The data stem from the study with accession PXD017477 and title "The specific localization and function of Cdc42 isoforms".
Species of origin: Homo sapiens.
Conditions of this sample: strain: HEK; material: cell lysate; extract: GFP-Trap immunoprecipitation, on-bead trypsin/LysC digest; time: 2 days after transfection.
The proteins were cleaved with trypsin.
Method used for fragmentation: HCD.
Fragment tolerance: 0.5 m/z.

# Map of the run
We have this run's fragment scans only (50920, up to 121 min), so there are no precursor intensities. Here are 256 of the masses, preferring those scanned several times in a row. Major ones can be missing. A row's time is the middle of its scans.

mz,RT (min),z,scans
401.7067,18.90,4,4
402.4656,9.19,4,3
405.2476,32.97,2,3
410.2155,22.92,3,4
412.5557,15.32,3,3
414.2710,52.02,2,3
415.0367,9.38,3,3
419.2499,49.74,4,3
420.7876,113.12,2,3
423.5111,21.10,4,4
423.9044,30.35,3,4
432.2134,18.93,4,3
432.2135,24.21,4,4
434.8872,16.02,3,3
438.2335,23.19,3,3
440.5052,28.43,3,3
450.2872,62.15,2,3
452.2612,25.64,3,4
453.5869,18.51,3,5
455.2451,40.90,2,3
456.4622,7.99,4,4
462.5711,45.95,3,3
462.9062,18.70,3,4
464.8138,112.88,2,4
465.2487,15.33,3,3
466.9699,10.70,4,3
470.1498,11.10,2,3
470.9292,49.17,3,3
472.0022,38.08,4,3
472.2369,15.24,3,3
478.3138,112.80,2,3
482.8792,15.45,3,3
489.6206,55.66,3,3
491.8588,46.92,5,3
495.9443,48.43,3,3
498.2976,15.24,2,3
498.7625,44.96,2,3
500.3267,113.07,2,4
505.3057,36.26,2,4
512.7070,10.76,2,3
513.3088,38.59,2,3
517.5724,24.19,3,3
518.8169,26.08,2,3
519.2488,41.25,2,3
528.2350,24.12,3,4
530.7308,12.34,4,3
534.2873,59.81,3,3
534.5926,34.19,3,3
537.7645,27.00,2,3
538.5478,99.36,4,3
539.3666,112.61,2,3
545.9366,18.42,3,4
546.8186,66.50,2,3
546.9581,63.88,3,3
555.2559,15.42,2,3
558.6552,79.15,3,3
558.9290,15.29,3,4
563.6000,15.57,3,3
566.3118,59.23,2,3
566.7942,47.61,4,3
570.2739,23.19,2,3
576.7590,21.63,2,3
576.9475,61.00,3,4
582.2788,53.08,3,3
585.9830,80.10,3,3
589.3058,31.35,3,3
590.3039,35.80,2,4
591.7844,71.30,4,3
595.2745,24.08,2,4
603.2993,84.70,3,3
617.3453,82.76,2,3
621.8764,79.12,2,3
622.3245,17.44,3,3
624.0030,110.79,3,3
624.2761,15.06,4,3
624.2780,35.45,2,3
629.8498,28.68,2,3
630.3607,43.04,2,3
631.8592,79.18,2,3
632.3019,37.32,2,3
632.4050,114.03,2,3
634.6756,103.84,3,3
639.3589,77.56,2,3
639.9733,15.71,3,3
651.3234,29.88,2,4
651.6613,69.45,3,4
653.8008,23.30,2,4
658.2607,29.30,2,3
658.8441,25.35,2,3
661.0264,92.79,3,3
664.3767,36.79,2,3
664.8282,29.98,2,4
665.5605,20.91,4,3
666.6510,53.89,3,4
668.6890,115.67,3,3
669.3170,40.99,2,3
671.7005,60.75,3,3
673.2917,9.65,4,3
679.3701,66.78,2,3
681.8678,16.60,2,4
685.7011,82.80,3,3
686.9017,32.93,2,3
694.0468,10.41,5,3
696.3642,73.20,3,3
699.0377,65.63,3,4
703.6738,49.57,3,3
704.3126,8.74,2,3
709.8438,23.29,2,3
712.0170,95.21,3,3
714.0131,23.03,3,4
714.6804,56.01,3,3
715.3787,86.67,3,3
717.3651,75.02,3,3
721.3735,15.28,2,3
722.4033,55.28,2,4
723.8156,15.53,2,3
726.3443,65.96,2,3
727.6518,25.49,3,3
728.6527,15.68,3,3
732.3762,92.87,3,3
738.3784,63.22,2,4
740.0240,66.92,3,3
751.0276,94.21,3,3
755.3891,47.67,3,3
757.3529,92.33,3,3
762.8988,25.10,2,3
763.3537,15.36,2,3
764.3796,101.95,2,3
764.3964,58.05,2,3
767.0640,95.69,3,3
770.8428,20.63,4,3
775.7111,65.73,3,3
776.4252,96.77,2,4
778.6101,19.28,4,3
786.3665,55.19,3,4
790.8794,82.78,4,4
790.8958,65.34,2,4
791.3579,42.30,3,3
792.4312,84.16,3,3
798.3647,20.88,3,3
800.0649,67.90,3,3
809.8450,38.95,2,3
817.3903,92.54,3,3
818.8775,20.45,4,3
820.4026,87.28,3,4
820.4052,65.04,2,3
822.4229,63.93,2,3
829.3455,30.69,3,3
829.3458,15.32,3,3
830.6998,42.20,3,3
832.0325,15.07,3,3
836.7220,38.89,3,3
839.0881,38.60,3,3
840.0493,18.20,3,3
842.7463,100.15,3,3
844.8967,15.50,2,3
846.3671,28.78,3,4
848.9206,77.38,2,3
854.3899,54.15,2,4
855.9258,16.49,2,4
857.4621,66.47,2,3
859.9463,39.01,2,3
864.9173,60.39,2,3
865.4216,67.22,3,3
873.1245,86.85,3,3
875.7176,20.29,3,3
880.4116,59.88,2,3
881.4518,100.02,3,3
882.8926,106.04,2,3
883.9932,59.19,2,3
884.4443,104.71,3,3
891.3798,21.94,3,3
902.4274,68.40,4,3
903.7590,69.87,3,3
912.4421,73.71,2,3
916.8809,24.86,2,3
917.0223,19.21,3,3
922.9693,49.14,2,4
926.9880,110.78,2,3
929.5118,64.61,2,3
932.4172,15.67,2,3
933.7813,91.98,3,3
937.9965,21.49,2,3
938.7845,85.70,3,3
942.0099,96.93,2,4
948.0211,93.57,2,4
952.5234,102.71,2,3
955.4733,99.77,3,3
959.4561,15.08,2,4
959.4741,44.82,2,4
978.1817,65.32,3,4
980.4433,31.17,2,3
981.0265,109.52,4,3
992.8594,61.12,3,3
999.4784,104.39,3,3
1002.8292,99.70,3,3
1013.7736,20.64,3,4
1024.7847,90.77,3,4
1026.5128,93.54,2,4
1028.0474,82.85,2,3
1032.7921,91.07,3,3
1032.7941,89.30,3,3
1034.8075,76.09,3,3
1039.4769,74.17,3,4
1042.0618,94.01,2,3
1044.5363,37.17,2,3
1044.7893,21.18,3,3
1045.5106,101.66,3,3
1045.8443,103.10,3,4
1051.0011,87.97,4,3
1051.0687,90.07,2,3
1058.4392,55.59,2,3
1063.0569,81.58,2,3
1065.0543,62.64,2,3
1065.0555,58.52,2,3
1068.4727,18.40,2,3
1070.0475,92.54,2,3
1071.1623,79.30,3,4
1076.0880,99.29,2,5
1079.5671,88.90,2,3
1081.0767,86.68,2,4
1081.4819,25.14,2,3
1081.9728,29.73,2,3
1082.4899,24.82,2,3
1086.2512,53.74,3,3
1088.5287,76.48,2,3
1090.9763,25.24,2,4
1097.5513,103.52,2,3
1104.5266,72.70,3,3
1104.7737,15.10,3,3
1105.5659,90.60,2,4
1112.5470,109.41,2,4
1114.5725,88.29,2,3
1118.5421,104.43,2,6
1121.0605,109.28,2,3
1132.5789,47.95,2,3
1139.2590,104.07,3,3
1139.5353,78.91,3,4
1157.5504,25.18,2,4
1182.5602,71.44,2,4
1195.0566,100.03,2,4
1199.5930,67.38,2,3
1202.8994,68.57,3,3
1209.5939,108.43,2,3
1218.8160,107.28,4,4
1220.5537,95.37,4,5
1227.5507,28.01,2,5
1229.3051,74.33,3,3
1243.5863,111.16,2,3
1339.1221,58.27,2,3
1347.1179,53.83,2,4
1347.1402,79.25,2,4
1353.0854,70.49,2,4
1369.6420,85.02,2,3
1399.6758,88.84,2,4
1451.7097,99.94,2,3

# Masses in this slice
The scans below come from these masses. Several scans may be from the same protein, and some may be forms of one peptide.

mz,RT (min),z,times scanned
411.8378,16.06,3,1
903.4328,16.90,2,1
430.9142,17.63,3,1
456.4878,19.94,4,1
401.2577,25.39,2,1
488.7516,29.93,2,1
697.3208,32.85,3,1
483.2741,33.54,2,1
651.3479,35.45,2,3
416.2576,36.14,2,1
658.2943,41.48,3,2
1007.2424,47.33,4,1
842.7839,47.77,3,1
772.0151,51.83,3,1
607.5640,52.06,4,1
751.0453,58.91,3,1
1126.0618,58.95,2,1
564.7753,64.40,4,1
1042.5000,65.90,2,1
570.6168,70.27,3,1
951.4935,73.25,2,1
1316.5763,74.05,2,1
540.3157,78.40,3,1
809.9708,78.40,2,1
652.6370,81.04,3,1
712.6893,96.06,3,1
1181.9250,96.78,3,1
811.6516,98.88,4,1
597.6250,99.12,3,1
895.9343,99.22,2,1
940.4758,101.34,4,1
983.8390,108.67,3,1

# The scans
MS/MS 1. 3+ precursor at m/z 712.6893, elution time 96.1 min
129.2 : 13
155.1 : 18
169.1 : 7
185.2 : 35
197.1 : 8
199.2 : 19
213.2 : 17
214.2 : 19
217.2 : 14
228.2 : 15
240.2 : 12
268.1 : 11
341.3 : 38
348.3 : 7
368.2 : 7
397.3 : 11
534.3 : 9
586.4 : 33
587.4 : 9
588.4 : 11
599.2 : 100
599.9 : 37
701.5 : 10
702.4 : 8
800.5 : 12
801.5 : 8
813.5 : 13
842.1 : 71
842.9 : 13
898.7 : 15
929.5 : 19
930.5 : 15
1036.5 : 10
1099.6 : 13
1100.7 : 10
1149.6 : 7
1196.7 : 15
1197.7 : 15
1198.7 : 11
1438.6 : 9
Assignments:
129.2: y1-H2O
185.2: a2
213.2: b2
341.3: b3
534.3: b5-NH3
599.2: b11-H2O 2+ or y15 3+
800.5: y6-H2O
842.1: y14 2+
898.7: y15 2+
1036.5: y8
1149.6: y9
1438.6: y12
Hits: {"IVQIPFCGEIDCEDWIKK": "probable"}
Source protein: Bifunctional glutamate/proline--tRNA ligase (EPRS1, P07814)

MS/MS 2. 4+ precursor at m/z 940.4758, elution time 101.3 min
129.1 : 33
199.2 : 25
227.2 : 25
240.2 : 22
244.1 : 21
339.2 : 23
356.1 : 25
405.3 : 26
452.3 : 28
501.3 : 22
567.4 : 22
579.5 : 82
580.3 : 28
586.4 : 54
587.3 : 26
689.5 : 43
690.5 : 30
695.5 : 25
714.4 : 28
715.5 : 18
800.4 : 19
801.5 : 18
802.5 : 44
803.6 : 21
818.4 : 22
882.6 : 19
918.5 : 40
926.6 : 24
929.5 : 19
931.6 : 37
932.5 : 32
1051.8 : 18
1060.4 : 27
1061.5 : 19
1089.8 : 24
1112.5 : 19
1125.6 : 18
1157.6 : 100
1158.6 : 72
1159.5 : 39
Assignments:
405.3: b3
501.3: b4-NH3
579.5: y10 2+
586.4: y5
587.3: y5 isotope
689.5: y6
800.4: b7-H2O
802.5: y7
803.6: y7 isotope
929.5: y17 2+ or b8-NH3
931.6: y8
1157.6: y10
1158.6: y10 isotope
Hits: {"QYLLTQAQPGPWEYHSAVLTSQTPEEICANIIR at M+2": "probable"}
Source protein: GTPase Era, mitochondrial (ERAL1, O75616)

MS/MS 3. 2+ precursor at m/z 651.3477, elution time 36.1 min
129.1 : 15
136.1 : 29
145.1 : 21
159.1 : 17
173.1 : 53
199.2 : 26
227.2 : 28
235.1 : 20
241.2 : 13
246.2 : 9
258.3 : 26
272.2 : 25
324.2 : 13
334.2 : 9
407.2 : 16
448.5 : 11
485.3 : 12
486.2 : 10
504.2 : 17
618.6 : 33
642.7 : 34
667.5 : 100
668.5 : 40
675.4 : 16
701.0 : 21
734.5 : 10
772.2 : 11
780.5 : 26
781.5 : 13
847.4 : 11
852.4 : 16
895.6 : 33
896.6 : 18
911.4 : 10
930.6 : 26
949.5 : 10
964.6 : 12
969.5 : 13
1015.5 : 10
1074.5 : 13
Assignments: no ion series assigned
Hits: no confident match

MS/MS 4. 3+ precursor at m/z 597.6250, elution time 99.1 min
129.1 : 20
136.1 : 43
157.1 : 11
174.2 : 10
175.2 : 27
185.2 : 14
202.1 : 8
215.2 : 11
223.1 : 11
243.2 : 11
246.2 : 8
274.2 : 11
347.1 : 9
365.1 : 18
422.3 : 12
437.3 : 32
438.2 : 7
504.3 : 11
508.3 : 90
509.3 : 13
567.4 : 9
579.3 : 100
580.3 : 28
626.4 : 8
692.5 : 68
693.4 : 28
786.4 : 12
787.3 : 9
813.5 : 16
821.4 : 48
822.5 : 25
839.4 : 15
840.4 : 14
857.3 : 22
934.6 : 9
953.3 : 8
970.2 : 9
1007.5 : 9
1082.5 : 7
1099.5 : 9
Assignments:
136.1: Y immonium
157.1: y1-H2O
174.2: a2
175.2: y1
202.1: b2
274.2: y2
347.1: b3-H2O or y6 2+
365.1: b3
437.3: y3
438.2: y3 isotope
508.3: y4
509.3: y4 isotope
579.3: y5
580.3: y5 isotope
692.5: y6
693.4: y6 isotope
786.4: b6 or y13-H2O 2+
821.4: y7
822.5: y7 isotope
839.4: b7-H2O or y14 2+
857.3: b7
934.6: y8
1082.5: b9-NH3
1099.5: b9
Hits: {"NSYYEEALELAAYVR": "secure"}
Source protein: Conserved oligomeric Golgi complex subunit 8 (COG8, Q96MW5)

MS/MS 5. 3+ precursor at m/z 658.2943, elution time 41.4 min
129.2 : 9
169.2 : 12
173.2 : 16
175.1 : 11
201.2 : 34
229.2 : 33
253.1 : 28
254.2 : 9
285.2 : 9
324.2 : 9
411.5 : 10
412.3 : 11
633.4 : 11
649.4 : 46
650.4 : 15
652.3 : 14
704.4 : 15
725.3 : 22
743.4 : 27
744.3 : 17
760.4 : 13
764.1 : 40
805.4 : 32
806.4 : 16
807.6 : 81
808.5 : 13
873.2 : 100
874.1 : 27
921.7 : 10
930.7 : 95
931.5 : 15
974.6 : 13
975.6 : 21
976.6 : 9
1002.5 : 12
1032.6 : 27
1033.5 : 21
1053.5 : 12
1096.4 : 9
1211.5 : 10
Assignments:
175.1: y1
201.2: a2
229.2: b2
649.4: y5
650.4: y5 isotope
652.3: p-H2O 3+
764.1: y13 2+
807.6: y14 2+
873.2: y15 2+
930.7: y16 2+
1053.5: b10
1211.5: y10
Hits: {"IDMSSNNGCMRDPTLYR": "probable"}
Source protein: Bifunctional glutamate/proline--tRNA ligase (EPRS1, P07814)

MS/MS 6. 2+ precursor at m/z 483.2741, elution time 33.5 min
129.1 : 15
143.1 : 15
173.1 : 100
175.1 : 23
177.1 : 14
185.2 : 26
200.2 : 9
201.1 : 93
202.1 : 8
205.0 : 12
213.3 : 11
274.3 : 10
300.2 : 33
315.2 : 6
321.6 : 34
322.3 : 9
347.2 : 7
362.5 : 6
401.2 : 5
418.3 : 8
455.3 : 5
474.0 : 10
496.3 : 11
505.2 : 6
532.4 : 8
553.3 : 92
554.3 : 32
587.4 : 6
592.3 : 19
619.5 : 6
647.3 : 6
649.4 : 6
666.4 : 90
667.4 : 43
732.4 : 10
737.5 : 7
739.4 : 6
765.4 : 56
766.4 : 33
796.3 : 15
Assignments:
173.1: a2
175.1: y1
201.1: b2
300.2: b3
496.3: y4
553.3: y5
554.3: y5 isotope
649.4: y6-NH3
666.4: y6
667.4: y6 isotope
765.4: y7
766.4: y7 isotope
Hits: {"SLVLGGTYR": "secure"}
Source protein: F-box/LRR-repeat protein 12 (FBXL12, Q9NXK8)

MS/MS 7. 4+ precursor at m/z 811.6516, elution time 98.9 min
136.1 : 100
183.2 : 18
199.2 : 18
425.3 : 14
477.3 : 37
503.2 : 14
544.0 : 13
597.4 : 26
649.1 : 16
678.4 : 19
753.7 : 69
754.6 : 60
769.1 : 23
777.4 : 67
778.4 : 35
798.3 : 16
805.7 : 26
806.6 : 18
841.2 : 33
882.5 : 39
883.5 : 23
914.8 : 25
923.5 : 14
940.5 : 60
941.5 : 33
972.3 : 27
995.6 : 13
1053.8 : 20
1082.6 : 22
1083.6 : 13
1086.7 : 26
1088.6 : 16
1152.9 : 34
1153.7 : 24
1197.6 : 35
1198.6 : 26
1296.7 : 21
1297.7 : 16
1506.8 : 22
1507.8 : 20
Assignments:
136.1: Y immonium
503.2: y14 3+
597.4: y5
649.1: y12 2+
678.4: b6 or y6-H2O
753.7: y14 2+
769.1: y21 3+
777.4: b7
778.4: b7 isotope
805.7: y15 2+
841.2: y16 2+
882.5: y8
883.5: y8 isotope
914.8: y17 2+
923.5: b8-NH3
940.5: b8
941.5: b8 isotope
972.3: y18 2+
995.6: y9
1053.8: y19 2+
1082.6: y10
1083.6: y10 isotope
1152.9: y21 2+
1197.6: y11
1198.6: y11 isotope
1296.7: y12
1297.7: y12 isotope
1506.8: y14
1507.8: y14 isotope
Hits: {"TGNKYNVYPTYDFACPIVDSIEGVTHALR": "probable"}
Source protein: Bifunctional glutamate/proline--tRNA ligase (EPRS1, P07814)

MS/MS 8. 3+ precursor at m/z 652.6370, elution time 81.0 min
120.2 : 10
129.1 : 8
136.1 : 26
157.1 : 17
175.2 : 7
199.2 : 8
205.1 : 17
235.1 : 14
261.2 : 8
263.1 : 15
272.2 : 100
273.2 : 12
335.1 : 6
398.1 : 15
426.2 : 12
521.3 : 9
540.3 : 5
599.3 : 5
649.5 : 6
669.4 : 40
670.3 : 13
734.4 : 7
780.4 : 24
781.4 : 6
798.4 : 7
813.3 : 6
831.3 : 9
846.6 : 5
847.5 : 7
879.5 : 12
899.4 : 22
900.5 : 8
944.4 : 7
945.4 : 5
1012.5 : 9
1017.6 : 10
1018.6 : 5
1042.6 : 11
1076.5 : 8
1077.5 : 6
Assignments:
120.2: F immonium
136.1: Y immonium
157.1: y1-H2O
175.2: y1
205.1: a2
272.2: y2
335.1: y6 2+
540.3: b5
669.4: y6
670.3: y6 isotope
780.4: y7-H2O
798.4: y7
813.3: b7-H2O
831.3: b7
899.4: y8
900.5: y8 isotope
944.4: b8
945.4: b8 isotope
1012.5: y9
Hits: {"TMGFCYQILTEPNADPR": "probable"}
Source protein: Importin-7 (IPO7, O95373)

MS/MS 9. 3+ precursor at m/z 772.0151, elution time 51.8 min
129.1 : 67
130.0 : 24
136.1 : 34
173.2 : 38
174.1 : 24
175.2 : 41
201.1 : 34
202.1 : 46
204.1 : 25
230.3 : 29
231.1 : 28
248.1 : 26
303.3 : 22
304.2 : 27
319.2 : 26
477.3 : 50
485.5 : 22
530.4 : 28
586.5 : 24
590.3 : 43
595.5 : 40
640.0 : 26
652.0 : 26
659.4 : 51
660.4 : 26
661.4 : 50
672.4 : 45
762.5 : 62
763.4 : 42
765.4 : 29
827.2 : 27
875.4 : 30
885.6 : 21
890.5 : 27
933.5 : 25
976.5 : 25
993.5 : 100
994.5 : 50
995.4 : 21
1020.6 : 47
Assignments:
129.1: y1-H2O
202.1: b2
204.1: y2
319.2: y3
477.3: y5
590.3: y6
595.5: b11-H2O 2+
652.0: b12-H2O 2+
661.4: y7
762.5: y8
827.2: b15 2+
875.4: b8
890.5: y9
976.5: y10-NH3
993.5: y10
994.5: y10 isotope
Hits: {"NSSEEKEAMNSICQTALSADGK at M+1": "favoured", "NSSEEKEAMN[+0.9840]SICQTALSADGK": "outside chance"}
Either deamidation, or the instrument picked a heavier isotope.
Source protein: ORC ubiquitin ligase 1 (OBI1, Q5W0B1)

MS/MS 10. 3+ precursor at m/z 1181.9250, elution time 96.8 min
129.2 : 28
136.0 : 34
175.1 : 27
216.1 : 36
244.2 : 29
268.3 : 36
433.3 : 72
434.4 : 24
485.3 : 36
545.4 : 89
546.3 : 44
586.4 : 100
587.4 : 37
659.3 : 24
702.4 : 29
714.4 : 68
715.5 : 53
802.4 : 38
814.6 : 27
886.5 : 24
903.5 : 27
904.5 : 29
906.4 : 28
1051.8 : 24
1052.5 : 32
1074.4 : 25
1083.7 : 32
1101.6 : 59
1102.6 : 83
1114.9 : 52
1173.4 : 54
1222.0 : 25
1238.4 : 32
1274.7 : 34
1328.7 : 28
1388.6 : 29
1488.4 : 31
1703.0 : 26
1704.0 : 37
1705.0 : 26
Assignments:
175.1: y1
545.4: y5
715.5: y7
802.4: y8
886.5: y9-NH3
903.5: y9
1101.6: b12
1102.6: y11
1173.4: y23 2+
1222.0: y24 2+
1274.7: y13
Hits: {"LGCSPANGNSTVPSLPDNNALFVTAAQTSGLPSSVR at M+1": "probable"}
Source protein: Diphosphoinositol polyphosphate phosphohydrolase 2 (NUDT4, Q9NZJ9) (or a close relative)

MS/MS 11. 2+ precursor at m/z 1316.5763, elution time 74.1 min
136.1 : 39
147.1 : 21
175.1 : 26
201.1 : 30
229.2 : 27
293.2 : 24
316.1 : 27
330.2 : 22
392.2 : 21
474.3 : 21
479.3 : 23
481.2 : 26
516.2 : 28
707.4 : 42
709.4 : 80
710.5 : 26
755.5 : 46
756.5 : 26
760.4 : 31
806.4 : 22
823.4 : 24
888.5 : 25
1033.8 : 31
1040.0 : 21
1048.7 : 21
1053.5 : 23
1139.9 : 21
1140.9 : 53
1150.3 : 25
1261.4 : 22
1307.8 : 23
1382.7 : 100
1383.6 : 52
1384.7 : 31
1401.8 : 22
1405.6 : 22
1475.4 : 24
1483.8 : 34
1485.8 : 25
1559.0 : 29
Assignments:
136.1: Y immonium
147.1: y1
201.1: a2
229.2: b2
392.2: b3
481.2: y5
707.4: b6
709.4: y7
710.5: y7 isotope
806.4: b7
823.4: y8
1053.5: y10
1307.8: p-H2O 2+
1382.7: y13
1383.6: y13 isotope
1483.8: y14
Hits: {"EVYEGEVTELTPCETENPMGGYGK": "probable"}
Source protein: RuvB-like 1 (RUVBL1, Q9Y265)

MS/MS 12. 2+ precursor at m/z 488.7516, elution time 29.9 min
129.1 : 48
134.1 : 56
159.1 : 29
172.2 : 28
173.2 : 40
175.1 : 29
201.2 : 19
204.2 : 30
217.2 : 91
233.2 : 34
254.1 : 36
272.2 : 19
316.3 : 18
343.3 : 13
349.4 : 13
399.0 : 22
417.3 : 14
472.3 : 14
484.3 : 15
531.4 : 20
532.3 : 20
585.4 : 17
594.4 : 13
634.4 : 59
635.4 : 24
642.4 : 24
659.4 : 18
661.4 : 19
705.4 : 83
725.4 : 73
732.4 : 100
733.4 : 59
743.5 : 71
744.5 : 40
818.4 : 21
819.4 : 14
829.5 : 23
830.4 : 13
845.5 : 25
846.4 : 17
Assignments:
129.1: y1-H2O
159.1: b2
254.1: b3-H2O
272.2: b3
343.3: b4
531.4: y5
634.4: y6
635.4: y6 isotope
705.4: y7
818.4: y8
819.4: y8 isotope
Hits: {"ASLACGPMVK": "probable"}
Source protein: Cytoplasmic dynein 1 heavy chain 1 (DYNC1H1, Q14204)

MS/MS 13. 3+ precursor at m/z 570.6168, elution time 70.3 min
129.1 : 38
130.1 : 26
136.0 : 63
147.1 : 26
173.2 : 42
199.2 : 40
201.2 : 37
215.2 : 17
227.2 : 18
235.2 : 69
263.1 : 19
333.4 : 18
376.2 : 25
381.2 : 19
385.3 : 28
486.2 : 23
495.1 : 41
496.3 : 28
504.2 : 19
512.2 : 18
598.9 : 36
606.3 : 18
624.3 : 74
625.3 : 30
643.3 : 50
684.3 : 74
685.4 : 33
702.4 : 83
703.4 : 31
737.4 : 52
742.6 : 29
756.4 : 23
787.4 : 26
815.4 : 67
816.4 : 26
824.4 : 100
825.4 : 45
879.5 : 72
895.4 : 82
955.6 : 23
Assignments:
129.1: y1-H2O
147.1: y1
381.2: y3
486.2: b4-H2O
495.1: y4
504.2: b4
606.3: y5-H2O
624.3: y5
625.3: y5 isotope
684.3: b6-H2O
685.4: b6-H2O isotope
702.4: b6
703.4: b6 isotope
737.4: y6
815.4: b7
816.4: b7 isotope
824.4: y7
825.4: y7 isotope
895.4: y8
955.6: b9-H2O
Hits: {"EFRAPTLASLENCMK": "probable"}
Source protein: Translocation protein SEC63 homolog (SEC63, Q9UGP8)

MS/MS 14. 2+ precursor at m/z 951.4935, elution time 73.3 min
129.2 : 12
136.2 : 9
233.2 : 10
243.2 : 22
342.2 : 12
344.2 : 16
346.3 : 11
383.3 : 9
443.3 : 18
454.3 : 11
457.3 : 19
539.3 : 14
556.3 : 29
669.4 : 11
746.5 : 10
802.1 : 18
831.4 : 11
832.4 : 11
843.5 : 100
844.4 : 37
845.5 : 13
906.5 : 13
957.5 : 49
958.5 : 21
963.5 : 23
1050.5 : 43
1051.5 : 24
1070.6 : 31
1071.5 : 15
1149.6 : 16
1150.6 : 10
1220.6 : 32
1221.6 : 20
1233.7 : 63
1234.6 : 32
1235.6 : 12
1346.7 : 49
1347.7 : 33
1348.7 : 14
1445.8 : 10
Assignments:
136.2: Y immonium
457.3: b4
539.3: b5-NH3
556.3: b5
669.4: b6
746.5: y6
843.5: y7
844.4: y7 isotope
957.5: y8
958.5: y8 isotope
1070.6: y9
1071.5: y9 isotope
1233.7: y10
1234.6: y10 isotope
1346.7: y11
1347.7: y11 isotope
1445.8: y12
Hits: {"ITNQVIYLNPPIEECR": "probable"}
Source protein: Cytoplasmic dynein 1 heavy chain 1 (DYNC1H1, Q14204)

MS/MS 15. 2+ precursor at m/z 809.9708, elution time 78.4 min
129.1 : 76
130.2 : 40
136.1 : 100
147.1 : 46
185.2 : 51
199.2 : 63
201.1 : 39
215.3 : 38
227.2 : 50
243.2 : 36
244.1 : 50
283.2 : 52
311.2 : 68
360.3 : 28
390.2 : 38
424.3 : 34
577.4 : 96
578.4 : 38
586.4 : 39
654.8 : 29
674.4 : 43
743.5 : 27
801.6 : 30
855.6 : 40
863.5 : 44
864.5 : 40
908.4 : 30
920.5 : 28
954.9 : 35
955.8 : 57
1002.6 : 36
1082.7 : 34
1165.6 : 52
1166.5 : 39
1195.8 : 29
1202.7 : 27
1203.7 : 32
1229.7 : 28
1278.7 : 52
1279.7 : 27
Assignments:
129.1: y1-H2O
136.1: Y immonium
147.1: y1
283.2: a2
311.2: b2
390.2: y3
424.3: b3
586.4: y5
654.8: y11 2+
855.6: y7
920.5: b7
1082.7: y9
1195.8: y10
1229.7: b10
Hits: {"FYLLNIRLPVNEK": "secure"}
Source protein: Protein wntless homolog (WLS, Q5T9L3)

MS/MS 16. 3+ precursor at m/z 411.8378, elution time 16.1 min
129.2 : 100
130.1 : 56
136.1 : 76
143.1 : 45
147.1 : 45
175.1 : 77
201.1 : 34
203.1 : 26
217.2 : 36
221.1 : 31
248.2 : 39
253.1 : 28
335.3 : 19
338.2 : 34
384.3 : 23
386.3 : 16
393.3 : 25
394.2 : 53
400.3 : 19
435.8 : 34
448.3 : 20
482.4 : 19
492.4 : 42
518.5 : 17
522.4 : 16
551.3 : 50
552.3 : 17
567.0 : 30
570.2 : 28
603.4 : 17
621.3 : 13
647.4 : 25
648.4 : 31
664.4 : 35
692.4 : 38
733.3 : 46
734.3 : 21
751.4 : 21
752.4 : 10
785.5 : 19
Assignments:
136.1: Y immonium
175.1: y1
221.1: a2
338.2: y2
384.3: b6 2+
435.8: y6 2+
567.0: y8 2+
570.2: y4
664.4: b5
733.3: y5
734.3: y5 isotope
Hits: {"TFDHYCEYR": "probable"}
Source protein: Cytoplasmic dynein 1 heavy chain 1 (DYNC1H1, Q14204)

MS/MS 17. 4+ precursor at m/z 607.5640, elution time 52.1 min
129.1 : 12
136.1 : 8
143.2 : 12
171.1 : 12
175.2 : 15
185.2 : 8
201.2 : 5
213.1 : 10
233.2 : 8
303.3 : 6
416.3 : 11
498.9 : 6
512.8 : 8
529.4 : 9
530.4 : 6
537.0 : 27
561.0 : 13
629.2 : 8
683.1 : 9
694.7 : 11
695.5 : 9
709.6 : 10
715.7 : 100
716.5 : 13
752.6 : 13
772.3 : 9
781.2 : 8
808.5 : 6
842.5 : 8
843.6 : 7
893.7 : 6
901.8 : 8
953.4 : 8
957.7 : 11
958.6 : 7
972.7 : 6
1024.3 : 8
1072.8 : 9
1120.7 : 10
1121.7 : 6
Assignments:
136.1: Y immonium
171.1: b2
175.2: y1
303.3: y2
416.3: y3
529.4: y4
561.0: y9 2+
683.1: y17 3+
715.7: y18 3+
752.6: y12 2+
781.2: y13 2+
842.5: y7
957.7: y8
958.6: y8 isotope
1024.3: y17 2+
1072.8: y18 2+
1120.7: y9
1121.7: y9 isotope
Hits: {"LGLPDENKGDMHYDAEIILKR": "secure"}
Source protein: Chloride channel CLIC-like protein 1 (CLCC1, Q96S66)

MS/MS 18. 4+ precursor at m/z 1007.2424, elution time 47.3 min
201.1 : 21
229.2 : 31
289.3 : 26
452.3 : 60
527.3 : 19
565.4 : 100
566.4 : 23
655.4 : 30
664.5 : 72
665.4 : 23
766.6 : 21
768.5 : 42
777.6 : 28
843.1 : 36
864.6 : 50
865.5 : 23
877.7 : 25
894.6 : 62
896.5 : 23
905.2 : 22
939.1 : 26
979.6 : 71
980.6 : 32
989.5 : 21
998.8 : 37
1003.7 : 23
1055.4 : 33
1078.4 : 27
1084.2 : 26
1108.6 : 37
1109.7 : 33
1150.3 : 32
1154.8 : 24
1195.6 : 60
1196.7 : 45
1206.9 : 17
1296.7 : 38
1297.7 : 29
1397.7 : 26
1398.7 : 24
Assignments:
201.1: a2
229.2: b2
289.3: y2
452.3: y3
565.4: y4
566.4: y4 isotope
664.5: y5
665.4: y5 isotope
777.6: y6
843.1: b23 3+
864.6: y7
865.5: y7 isotope
979.6: y8
980.6: y8 isotope
1108.6: y9
1109.7: y9 isotope
1154.8: b32 3+
1195.6: y10
1196.7: y10 isotope
1206.9: b22 2+
1296.7: y11
1297.7: y11 isotope
1397.7: y12
1398.7: y12 isotope
Hits: {"VEATKNETSAPFKERPTPSLNNNCTTSEDSLVLYNR": "probable"}
Source protein: Bifunctional glutamate/proline--tRNA ligase (EPRS1, P07814)

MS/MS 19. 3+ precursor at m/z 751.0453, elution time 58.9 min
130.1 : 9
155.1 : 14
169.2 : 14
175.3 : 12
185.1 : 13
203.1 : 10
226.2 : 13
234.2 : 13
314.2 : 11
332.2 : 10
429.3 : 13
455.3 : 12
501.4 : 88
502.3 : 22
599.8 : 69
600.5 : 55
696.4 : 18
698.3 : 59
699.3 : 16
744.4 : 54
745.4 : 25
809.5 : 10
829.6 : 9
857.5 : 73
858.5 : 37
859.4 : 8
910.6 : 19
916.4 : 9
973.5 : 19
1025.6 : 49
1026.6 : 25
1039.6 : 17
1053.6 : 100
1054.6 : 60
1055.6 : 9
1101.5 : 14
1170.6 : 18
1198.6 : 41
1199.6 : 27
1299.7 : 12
Assignments:
130.1: y1-NH3
234.2: y2
429.3: b7 2+
501.4: y5
599.8: y14 2+
698.3: y16 2+
744.4: y8 or b6
809.5: b17-H2O 2+
857.5: b7
858.5: b7 isotope
859.4: y9
916.4: y10
973.5: y11
1025.6: a9
1053.6: b9
1054.6: b9 isotope
1101.5: y13
1198.6: y14
1199.6: y14 isotope
Hits: {"RESELELPVPGAGGDGADPGLSK": "probable"}
Source protein: Isoform 6 of RNA binding protein fox-1 homolog 2 (RBFOX2, O43251-6)

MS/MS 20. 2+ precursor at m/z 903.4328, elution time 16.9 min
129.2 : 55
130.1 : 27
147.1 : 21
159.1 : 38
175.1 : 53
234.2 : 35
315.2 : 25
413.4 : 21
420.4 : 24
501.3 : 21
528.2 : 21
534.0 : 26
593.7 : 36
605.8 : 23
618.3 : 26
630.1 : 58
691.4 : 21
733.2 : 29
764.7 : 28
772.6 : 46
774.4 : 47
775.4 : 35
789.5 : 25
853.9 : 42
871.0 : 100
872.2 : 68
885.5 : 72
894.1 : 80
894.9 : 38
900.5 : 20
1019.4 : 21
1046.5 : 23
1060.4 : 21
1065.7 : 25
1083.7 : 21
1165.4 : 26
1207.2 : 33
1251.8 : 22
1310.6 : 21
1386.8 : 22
Assignments:
129.2: y1-H2O
147.1: y1
234.2: y2
315.2: b3
420.4: y3
618.3: y5-NH3
630.1: b12 2+
894.1: p-H2O 2+
1165.4: y10
1386.8: b13
Hits: {"SARPQTGGTWESQWSK": "secure"}
Source protein: Armadillo repeat-containing protein 10 (ARMC10, Q8N2F6)

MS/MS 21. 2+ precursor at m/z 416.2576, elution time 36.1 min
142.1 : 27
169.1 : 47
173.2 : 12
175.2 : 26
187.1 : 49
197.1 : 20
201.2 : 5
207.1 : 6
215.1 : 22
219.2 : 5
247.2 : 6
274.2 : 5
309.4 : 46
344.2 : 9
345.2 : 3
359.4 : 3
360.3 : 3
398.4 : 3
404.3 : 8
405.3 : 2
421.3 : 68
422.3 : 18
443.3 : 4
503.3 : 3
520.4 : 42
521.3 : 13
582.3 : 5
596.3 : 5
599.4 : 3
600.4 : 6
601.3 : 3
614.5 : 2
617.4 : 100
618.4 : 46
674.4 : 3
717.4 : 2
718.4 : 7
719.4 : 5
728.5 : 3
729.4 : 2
Assignments:
175.2: y1
187.1: a2
197.1: b2-H2O
215.1: b2
309.4: y6 2+
360.3: y3
582.3: b6-H2O
599.4: y6-H2O
600.4: b6
601.3: b6 isotope
617.4: y6
618.4: y6 isotope
718.4: y7
Hits: {"LTGTVKGR": "uncertain"}
Source protein: Nexilin (NEXN, Q0ZGT2), if the peptide is right

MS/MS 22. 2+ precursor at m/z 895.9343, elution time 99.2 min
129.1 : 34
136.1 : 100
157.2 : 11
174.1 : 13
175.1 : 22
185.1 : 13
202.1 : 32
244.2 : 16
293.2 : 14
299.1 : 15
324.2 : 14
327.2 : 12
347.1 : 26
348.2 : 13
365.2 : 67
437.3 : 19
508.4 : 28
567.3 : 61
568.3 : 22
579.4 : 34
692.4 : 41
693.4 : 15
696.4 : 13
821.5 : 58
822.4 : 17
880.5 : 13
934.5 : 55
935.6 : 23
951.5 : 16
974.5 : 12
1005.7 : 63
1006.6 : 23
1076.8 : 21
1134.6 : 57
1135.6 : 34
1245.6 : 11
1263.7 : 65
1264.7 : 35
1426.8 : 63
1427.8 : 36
The same neutral mass as scan 4, at another charge and at about the same time. The peaks in common include scan 4's b3, y1, y3, y4, y5, y6, y7 and y8.
Assignments:
136.1: Y immonium
157.2: y1-H2O
174.1: a2
175.1: y1
185.1: b2-NH3
202.1: b2
347.1: b3-H2O
365.2: b3
437.3: y3
508.4: y4
579.4: y5
692.4: y6
693.4: y6 isotope
821.5: y7
822.4: y7 isotope
934.5: y8
935.6: y8 isotope
1005.7: y9
1006.6: y9 isotope
1134.6: y10
1135.6: y10 isotope
1245.6: y11-H2O
1263.7: y11
1264.7: y11 isotope
1426.8: y12
1427.8: y12 isotope
Hits: {"NSYYEEALELAAYVR": "secure"}
Source protein: Conserved oligomeric Golgi complex subunit 8 (COG8, Q96MW5)

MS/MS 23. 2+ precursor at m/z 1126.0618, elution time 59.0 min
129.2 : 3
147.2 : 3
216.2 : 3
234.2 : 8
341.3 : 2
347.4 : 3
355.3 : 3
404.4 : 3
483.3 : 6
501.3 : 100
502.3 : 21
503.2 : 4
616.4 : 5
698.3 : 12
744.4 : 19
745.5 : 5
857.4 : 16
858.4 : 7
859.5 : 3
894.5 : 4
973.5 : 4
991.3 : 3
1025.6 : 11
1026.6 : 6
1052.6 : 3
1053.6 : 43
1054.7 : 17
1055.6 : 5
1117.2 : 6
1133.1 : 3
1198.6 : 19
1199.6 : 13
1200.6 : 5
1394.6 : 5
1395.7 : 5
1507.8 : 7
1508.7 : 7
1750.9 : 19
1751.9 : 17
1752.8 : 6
The same neutral mass as scan 19, at another charge and at about the same time. Shared peaks include that scan's b7, b9, y2, y5, y9, y11, y14 and y16 2+.
Assignments:
147.2: y1
216.2: y2-H2O
234.2: y2
347.4: y3
355.3: b3-H2O
404.4: y4
483.3: y5-H2O
501.3: y5
502.3: b4
503.2: b4 isotope
616.4: y6
698.3: y16 2+
744.4: y8 or b6
857.4: b7
858.4: b7 isotope
859.5: y9
973.5: y11
1025.6: a9
1053.6: b9
1054.7: b9 isotope
1117.2: p-H2O 2+
1198.6: y14
1199.6: y14 isotope
1394.6: y16
1395.7: y16 isotope
1750.9: b18
1751.9: b18 isotope
Hits: {"RESELELPVPGAGGDGADPGLSK": "secure"}
Source protein: Isoform 6 of RNA binding protein fox-1 homolog 2 (RBFOX2, O43251-6)

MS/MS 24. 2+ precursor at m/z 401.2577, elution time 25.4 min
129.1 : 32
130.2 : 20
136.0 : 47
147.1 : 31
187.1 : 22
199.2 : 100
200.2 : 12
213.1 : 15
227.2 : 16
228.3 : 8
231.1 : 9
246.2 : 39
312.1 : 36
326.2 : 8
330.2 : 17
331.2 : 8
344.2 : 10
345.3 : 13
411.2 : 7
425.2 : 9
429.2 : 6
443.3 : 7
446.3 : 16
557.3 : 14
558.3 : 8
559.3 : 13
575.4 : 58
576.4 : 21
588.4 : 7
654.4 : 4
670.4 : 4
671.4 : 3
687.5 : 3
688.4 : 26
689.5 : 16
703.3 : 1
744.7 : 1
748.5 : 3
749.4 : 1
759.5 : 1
Assignments:
129.1: y1-H2O
147.1: y1
199.2: a2
227.2: b2
246.2: y2
345.3: y3
446.3: y4
557.3: y5-H2O
575.4: y5
576.4: y5 isotope
670.4: y6-H2O
688.4: y6
Hits: {"LIETVVK": "secure"}
Source protein: Exocyst complex component 6 (EXOC6, Q8TAG9)

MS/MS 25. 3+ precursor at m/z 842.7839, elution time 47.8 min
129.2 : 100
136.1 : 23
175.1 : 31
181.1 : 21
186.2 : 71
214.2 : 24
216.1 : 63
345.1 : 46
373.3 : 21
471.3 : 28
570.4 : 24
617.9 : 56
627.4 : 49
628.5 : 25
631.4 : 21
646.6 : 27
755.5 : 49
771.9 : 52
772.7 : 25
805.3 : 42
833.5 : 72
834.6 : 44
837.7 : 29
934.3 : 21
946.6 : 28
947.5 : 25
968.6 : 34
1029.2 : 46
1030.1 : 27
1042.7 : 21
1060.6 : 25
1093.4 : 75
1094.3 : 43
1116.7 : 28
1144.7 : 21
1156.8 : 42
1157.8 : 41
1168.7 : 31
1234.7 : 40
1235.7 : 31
Assignments:
175.1: y1
186.2: a2
214.2: b2
471.3: b4
570.4: y5
627.4: y6
628.5: y6 isotope
631.4: b6
755.5: y7
771.9: y22 3+
805.3: y15 2+
968.6: y9
1093.4: y21 2+
1144.7: b11
1156.8: y22 2+
1168.7: y11
Hits: {"NVKEGCTVSPETISLNVKGPGLQR": "probable"}
Source protein: Dynamin-like GTPase OPA1, mitochondrial (OPA1, O60313)

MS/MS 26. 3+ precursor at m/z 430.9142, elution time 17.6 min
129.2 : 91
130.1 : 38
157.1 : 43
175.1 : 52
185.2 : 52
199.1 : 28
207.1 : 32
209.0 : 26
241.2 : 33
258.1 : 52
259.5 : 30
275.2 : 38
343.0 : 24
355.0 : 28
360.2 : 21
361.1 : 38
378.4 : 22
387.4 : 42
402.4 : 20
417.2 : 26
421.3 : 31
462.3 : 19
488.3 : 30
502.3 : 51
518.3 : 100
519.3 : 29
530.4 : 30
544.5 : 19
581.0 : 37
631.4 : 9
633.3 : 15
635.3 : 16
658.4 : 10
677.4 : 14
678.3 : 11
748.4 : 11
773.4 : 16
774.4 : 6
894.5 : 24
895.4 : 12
Assignments:
157.1: y1-H2O or b2-H2O
175.1: y1 or b2
209.0: b4 2+ or y3 2+
378.4: b7-H2O 2+
387.4: b7 2+
417.2: y3
502.3: y8 2+ or b9 2+
518.3: y4
519.3: y4 isotope
773.4: b7
774.4: b7 isotope
Hits: {"ACLKILMTELR": "probable"}
Source protein: DmX-like protein 2 (DMXL2, Q8TDJ6)

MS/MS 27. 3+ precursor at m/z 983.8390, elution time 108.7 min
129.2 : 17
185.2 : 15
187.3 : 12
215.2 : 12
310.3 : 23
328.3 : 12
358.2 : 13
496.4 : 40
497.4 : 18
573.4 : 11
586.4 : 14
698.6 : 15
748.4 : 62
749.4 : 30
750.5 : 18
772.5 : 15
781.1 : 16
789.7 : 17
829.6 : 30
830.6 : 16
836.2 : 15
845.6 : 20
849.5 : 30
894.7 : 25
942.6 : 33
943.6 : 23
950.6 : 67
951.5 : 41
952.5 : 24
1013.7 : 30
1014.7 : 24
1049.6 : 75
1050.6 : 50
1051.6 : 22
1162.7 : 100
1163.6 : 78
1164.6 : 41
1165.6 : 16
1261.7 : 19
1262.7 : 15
Assignments: no ion series assigned
Hits: no confident match

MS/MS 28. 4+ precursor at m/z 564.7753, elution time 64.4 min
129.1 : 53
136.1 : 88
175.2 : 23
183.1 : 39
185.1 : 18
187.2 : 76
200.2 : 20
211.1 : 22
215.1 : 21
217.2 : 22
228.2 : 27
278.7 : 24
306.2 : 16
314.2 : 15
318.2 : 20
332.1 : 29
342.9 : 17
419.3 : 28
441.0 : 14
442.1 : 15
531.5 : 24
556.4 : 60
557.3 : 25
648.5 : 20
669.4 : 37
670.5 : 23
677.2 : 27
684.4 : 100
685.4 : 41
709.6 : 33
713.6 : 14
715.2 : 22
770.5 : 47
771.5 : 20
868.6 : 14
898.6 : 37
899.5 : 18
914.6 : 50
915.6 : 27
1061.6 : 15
Assignments:
136.1: Y immonium
175.2: y1
200.2: a2
211.1: b2-NH3
228.2: b2
278.7: y4 2+
306.2: y2
419.3: y3
531.5: y8 2+
556.4: y4
557.3: y4 isotope
648.5: y10 2+
669.4: y5
677.2: y16 3+
715.2: y17 3+
770.5: y6
771.5: y6 isotope
898.6: y7
899.5: y7 isotope
1061.6: y8
Hits: {"LNSEEMKEAYYQTLHLMR": "secure"}
Source protein: Serine/threonine-protein kinase RIO3 (RIOK3, O14730)

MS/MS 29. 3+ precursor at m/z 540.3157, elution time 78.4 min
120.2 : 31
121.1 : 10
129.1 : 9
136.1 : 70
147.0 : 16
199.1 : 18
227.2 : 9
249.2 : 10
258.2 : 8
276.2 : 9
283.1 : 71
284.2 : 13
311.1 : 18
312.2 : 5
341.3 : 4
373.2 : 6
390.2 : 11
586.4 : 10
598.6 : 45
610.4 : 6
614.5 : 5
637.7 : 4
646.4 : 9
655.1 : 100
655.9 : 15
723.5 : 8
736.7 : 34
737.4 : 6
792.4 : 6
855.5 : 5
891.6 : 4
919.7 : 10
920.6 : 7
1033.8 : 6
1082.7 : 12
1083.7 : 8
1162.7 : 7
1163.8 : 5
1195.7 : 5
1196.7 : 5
The same neutral mass as scan 15, at another charge and at about the same time. Recurring here: that scan's b2, y1, y3, y5, y7, y9, y10 and y11 2+.
Assignments:
120.2: F immonium
129.1: y1-H2O
136.1: Y immonium
147.0: y1
258.2: y2-H2O
276.2: y2
283.1: a2
311.1: b2
341.3: y6-H2O 2+
373.2: y3-NH3
390.2: y3
586.4: y5
598.6: y10 2+
655.1: y11 2+
736.7: y12 2+
855.5: y7
1033.8: b8
1082.7: y9
1083.7: y9 isotope
1195.7: y10
Hits: {"FYLLNIRLPVNEK": "secure"}
Source protein: Protein wntless homolog (WLS, Q5T9L3)

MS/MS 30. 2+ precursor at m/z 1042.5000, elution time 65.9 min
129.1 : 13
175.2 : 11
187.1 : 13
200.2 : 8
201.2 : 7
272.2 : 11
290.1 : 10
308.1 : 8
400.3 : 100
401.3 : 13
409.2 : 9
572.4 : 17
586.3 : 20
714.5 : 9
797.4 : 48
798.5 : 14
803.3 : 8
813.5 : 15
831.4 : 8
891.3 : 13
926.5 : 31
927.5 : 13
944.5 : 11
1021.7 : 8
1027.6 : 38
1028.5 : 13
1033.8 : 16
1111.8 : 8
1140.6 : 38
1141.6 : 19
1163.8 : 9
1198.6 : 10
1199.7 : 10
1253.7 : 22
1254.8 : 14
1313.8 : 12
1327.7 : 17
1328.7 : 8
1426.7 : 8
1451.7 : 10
Against scan 8, this peptide measures about 128.10 Da heavier. The peaks in common include that scan's b7 and b8. Shifted by that mass: scan 8's y2 to 400.3 (y3 here), y6 to 797.4 (y7 here), y7 to 926.5 (y8 here), y8 to 1027.6 (y9 here), y9 to 1140.6 (y10 here).
Assignments:
129.1: y1-H2O
272.2: b3-H2O
290.1: b3
400.3: y3
401.3: y3 isotope
409.2: a4
586.3: y5
797.4: y7
798.5: y7 isotope
803.3: a7
831.4: b7
926.5: y8
944.5: b8
1027.6: y9
1028.5: y9 isotope
1033.8: p-H2O 2+
1140.6: y10
1141.6: y10 isotope
1253.7: y11
1254.8: y11 isotope
Hits: {"TMGFCYQILTEPNADPRK": "probable"}
Source protein: Importin-7 (IPO7, O95373)

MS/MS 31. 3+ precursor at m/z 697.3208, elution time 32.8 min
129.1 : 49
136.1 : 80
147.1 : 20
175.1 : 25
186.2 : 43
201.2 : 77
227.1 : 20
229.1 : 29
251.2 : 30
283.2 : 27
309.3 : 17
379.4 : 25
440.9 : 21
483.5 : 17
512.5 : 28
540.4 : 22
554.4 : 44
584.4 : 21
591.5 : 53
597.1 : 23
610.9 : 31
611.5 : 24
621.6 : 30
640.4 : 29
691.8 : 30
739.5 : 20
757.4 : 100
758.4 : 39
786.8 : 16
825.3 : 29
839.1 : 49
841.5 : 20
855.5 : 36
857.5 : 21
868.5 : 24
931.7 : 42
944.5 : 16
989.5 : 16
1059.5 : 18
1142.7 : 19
Assignments:
129.1: y1-H2O
136.1: Y immonium
147.1: y1
186.2: y3 2+
201.2: a2
229.1: b2
621.6: y16 3+
640.4: b6
691.8: p-H2O 3+
739.5: b7
839.1: y14 2+
841.5: y7
868.5: b8
931.7: y16 2+
944.5: y8
1059.5: y9
Hits: {"DIGKPEVEYDCDNLQHSK": "probable"}
Source protein: E3 ubiquitin-protein ligase TRIM33 (TRIM33, Q9UPN9)

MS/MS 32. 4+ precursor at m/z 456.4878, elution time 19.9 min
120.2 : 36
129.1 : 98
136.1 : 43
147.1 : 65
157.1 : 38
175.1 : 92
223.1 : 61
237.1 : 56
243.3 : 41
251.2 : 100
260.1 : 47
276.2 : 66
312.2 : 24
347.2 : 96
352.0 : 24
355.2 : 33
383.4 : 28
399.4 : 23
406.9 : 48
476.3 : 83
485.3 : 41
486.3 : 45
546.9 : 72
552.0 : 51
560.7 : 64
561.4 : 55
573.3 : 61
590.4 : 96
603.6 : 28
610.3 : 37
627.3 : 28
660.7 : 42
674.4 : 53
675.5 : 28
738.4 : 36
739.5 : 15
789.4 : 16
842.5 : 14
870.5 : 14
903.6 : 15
Assignments:
175.1: y1
223.1: a2
251.2: b2
276.2: y2
347.2: y3
352.0: y6 2+ or b3
476.3: y4
560.7: b10 2+
590.4: y5
610.3: b5
674.4: b12 2+
738.4: b6
739.5: b6 isotope
Hits: {"HLTEEKPDGLINEATR": "secure"}
Source protein: Zinc-regulated GTPase metalloprotein activator 1A (ZNG1A, Q9BRT8) (or a close relative)

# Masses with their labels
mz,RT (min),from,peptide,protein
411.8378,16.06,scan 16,TFDHYCEYR,DYNC1H1
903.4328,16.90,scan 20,SARPQTGGTWESQWSK,ARMC10
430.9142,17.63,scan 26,ACLKILMTELR,DMXL2
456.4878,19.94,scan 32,HLTEEKPDGLINEATR,ZNG1A (or a close relative)
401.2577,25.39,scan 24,LIETVVK,EXOC6
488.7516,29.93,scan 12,ASLACGPMVK,DYNC1H1
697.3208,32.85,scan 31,DIGKPEVEYDCDNLQHSK,TRIM33
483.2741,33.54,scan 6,SLVLGGTYR,FBXL12
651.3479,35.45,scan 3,unassigned,-
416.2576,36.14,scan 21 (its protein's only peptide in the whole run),LTGTVKGR (uncertain),"NEXN, if the peptide is right (rests on one peptide)"
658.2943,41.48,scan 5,IDMSSNNGCMRDPTLYR,EPRS1
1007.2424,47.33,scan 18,VEATKNETSAPFKERPTPSLNNNCTTSEDSLVLYNR,EPRS1
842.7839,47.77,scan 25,NVKEGCTVSPETISLNVKGPGLQR,OPA1
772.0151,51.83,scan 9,NSSEEKEAMNSICQTALSADGK at M+1 (uncertain),OBI1
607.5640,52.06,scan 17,LGLPDENKGDMHYDAEIILKR,CLCC1
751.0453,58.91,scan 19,RESELELPVPGAGGDGADPGLSK,RBFOX2
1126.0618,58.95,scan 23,RESELELPVPGAGGDGADPGLSK,RBFOX2
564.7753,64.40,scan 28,LNSEEMKEAYYQTLHLMR,RIOK3
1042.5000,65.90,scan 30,TMGFCYQILTEPNADPRK,IPO7
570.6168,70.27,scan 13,EFRAPTLASLENCMK,SEC63
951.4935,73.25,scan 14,ITNQVIYLNPPIEECR,DYNC1H1
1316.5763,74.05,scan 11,EVYEGEVTELTPCETENPMGGYGK,RUVBL1
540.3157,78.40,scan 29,FYLLNIRLPVNEK,WLS
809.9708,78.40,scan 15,FYLLNIRLPVNEK,WLS
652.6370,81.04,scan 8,TMGFCYQILTEPNADPR,IPO7
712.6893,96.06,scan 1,IVQIPFCGEIDCEDWIKK,EPRS1
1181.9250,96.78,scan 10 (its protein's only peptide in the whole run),LGCSPANGNSTVPSLPDNNALFVTAAQTSGLPSSVR at M+1,NUDT4 (or a close relative) (rests on one peptide)
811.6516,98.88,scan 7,TGNKYNVYPTYDFACPIVDSIEGVTHALR,EPRS1
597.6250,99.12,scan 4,NSYYEEALELAAYVR,COG8
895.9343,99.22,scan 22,NSYYEEALELAAYVR,COG8
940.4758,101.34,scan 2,QYLLTQAQPGPWEYHSAVLTSQTPEEICANIIR at M+2,ERAL1
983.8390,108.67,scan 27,unassigned,-

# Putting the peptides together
- Scans 1, 5, 7 and 18: 4 peptides of Bifunctional glutamate/proline--tRNA ligase (EPRS1, P07814). These scans cover residues 342-358, 367-395, 721-756 and 1442-1459 of its 1512 residues.
- Scans 8 and 30: 2 peptides of Importin-7 (IPO7, O95373). These scans cover residues 411-428 of its 1038 residues.
- Scans 12, 14 and 16: 3 peptides of Cytoplasmic dynein 1 heavy chain 1 (DYNC1H1, Q14204). These scans cover residues 964-979, 2634-2642 and 3385-3394 of its 4646 residues.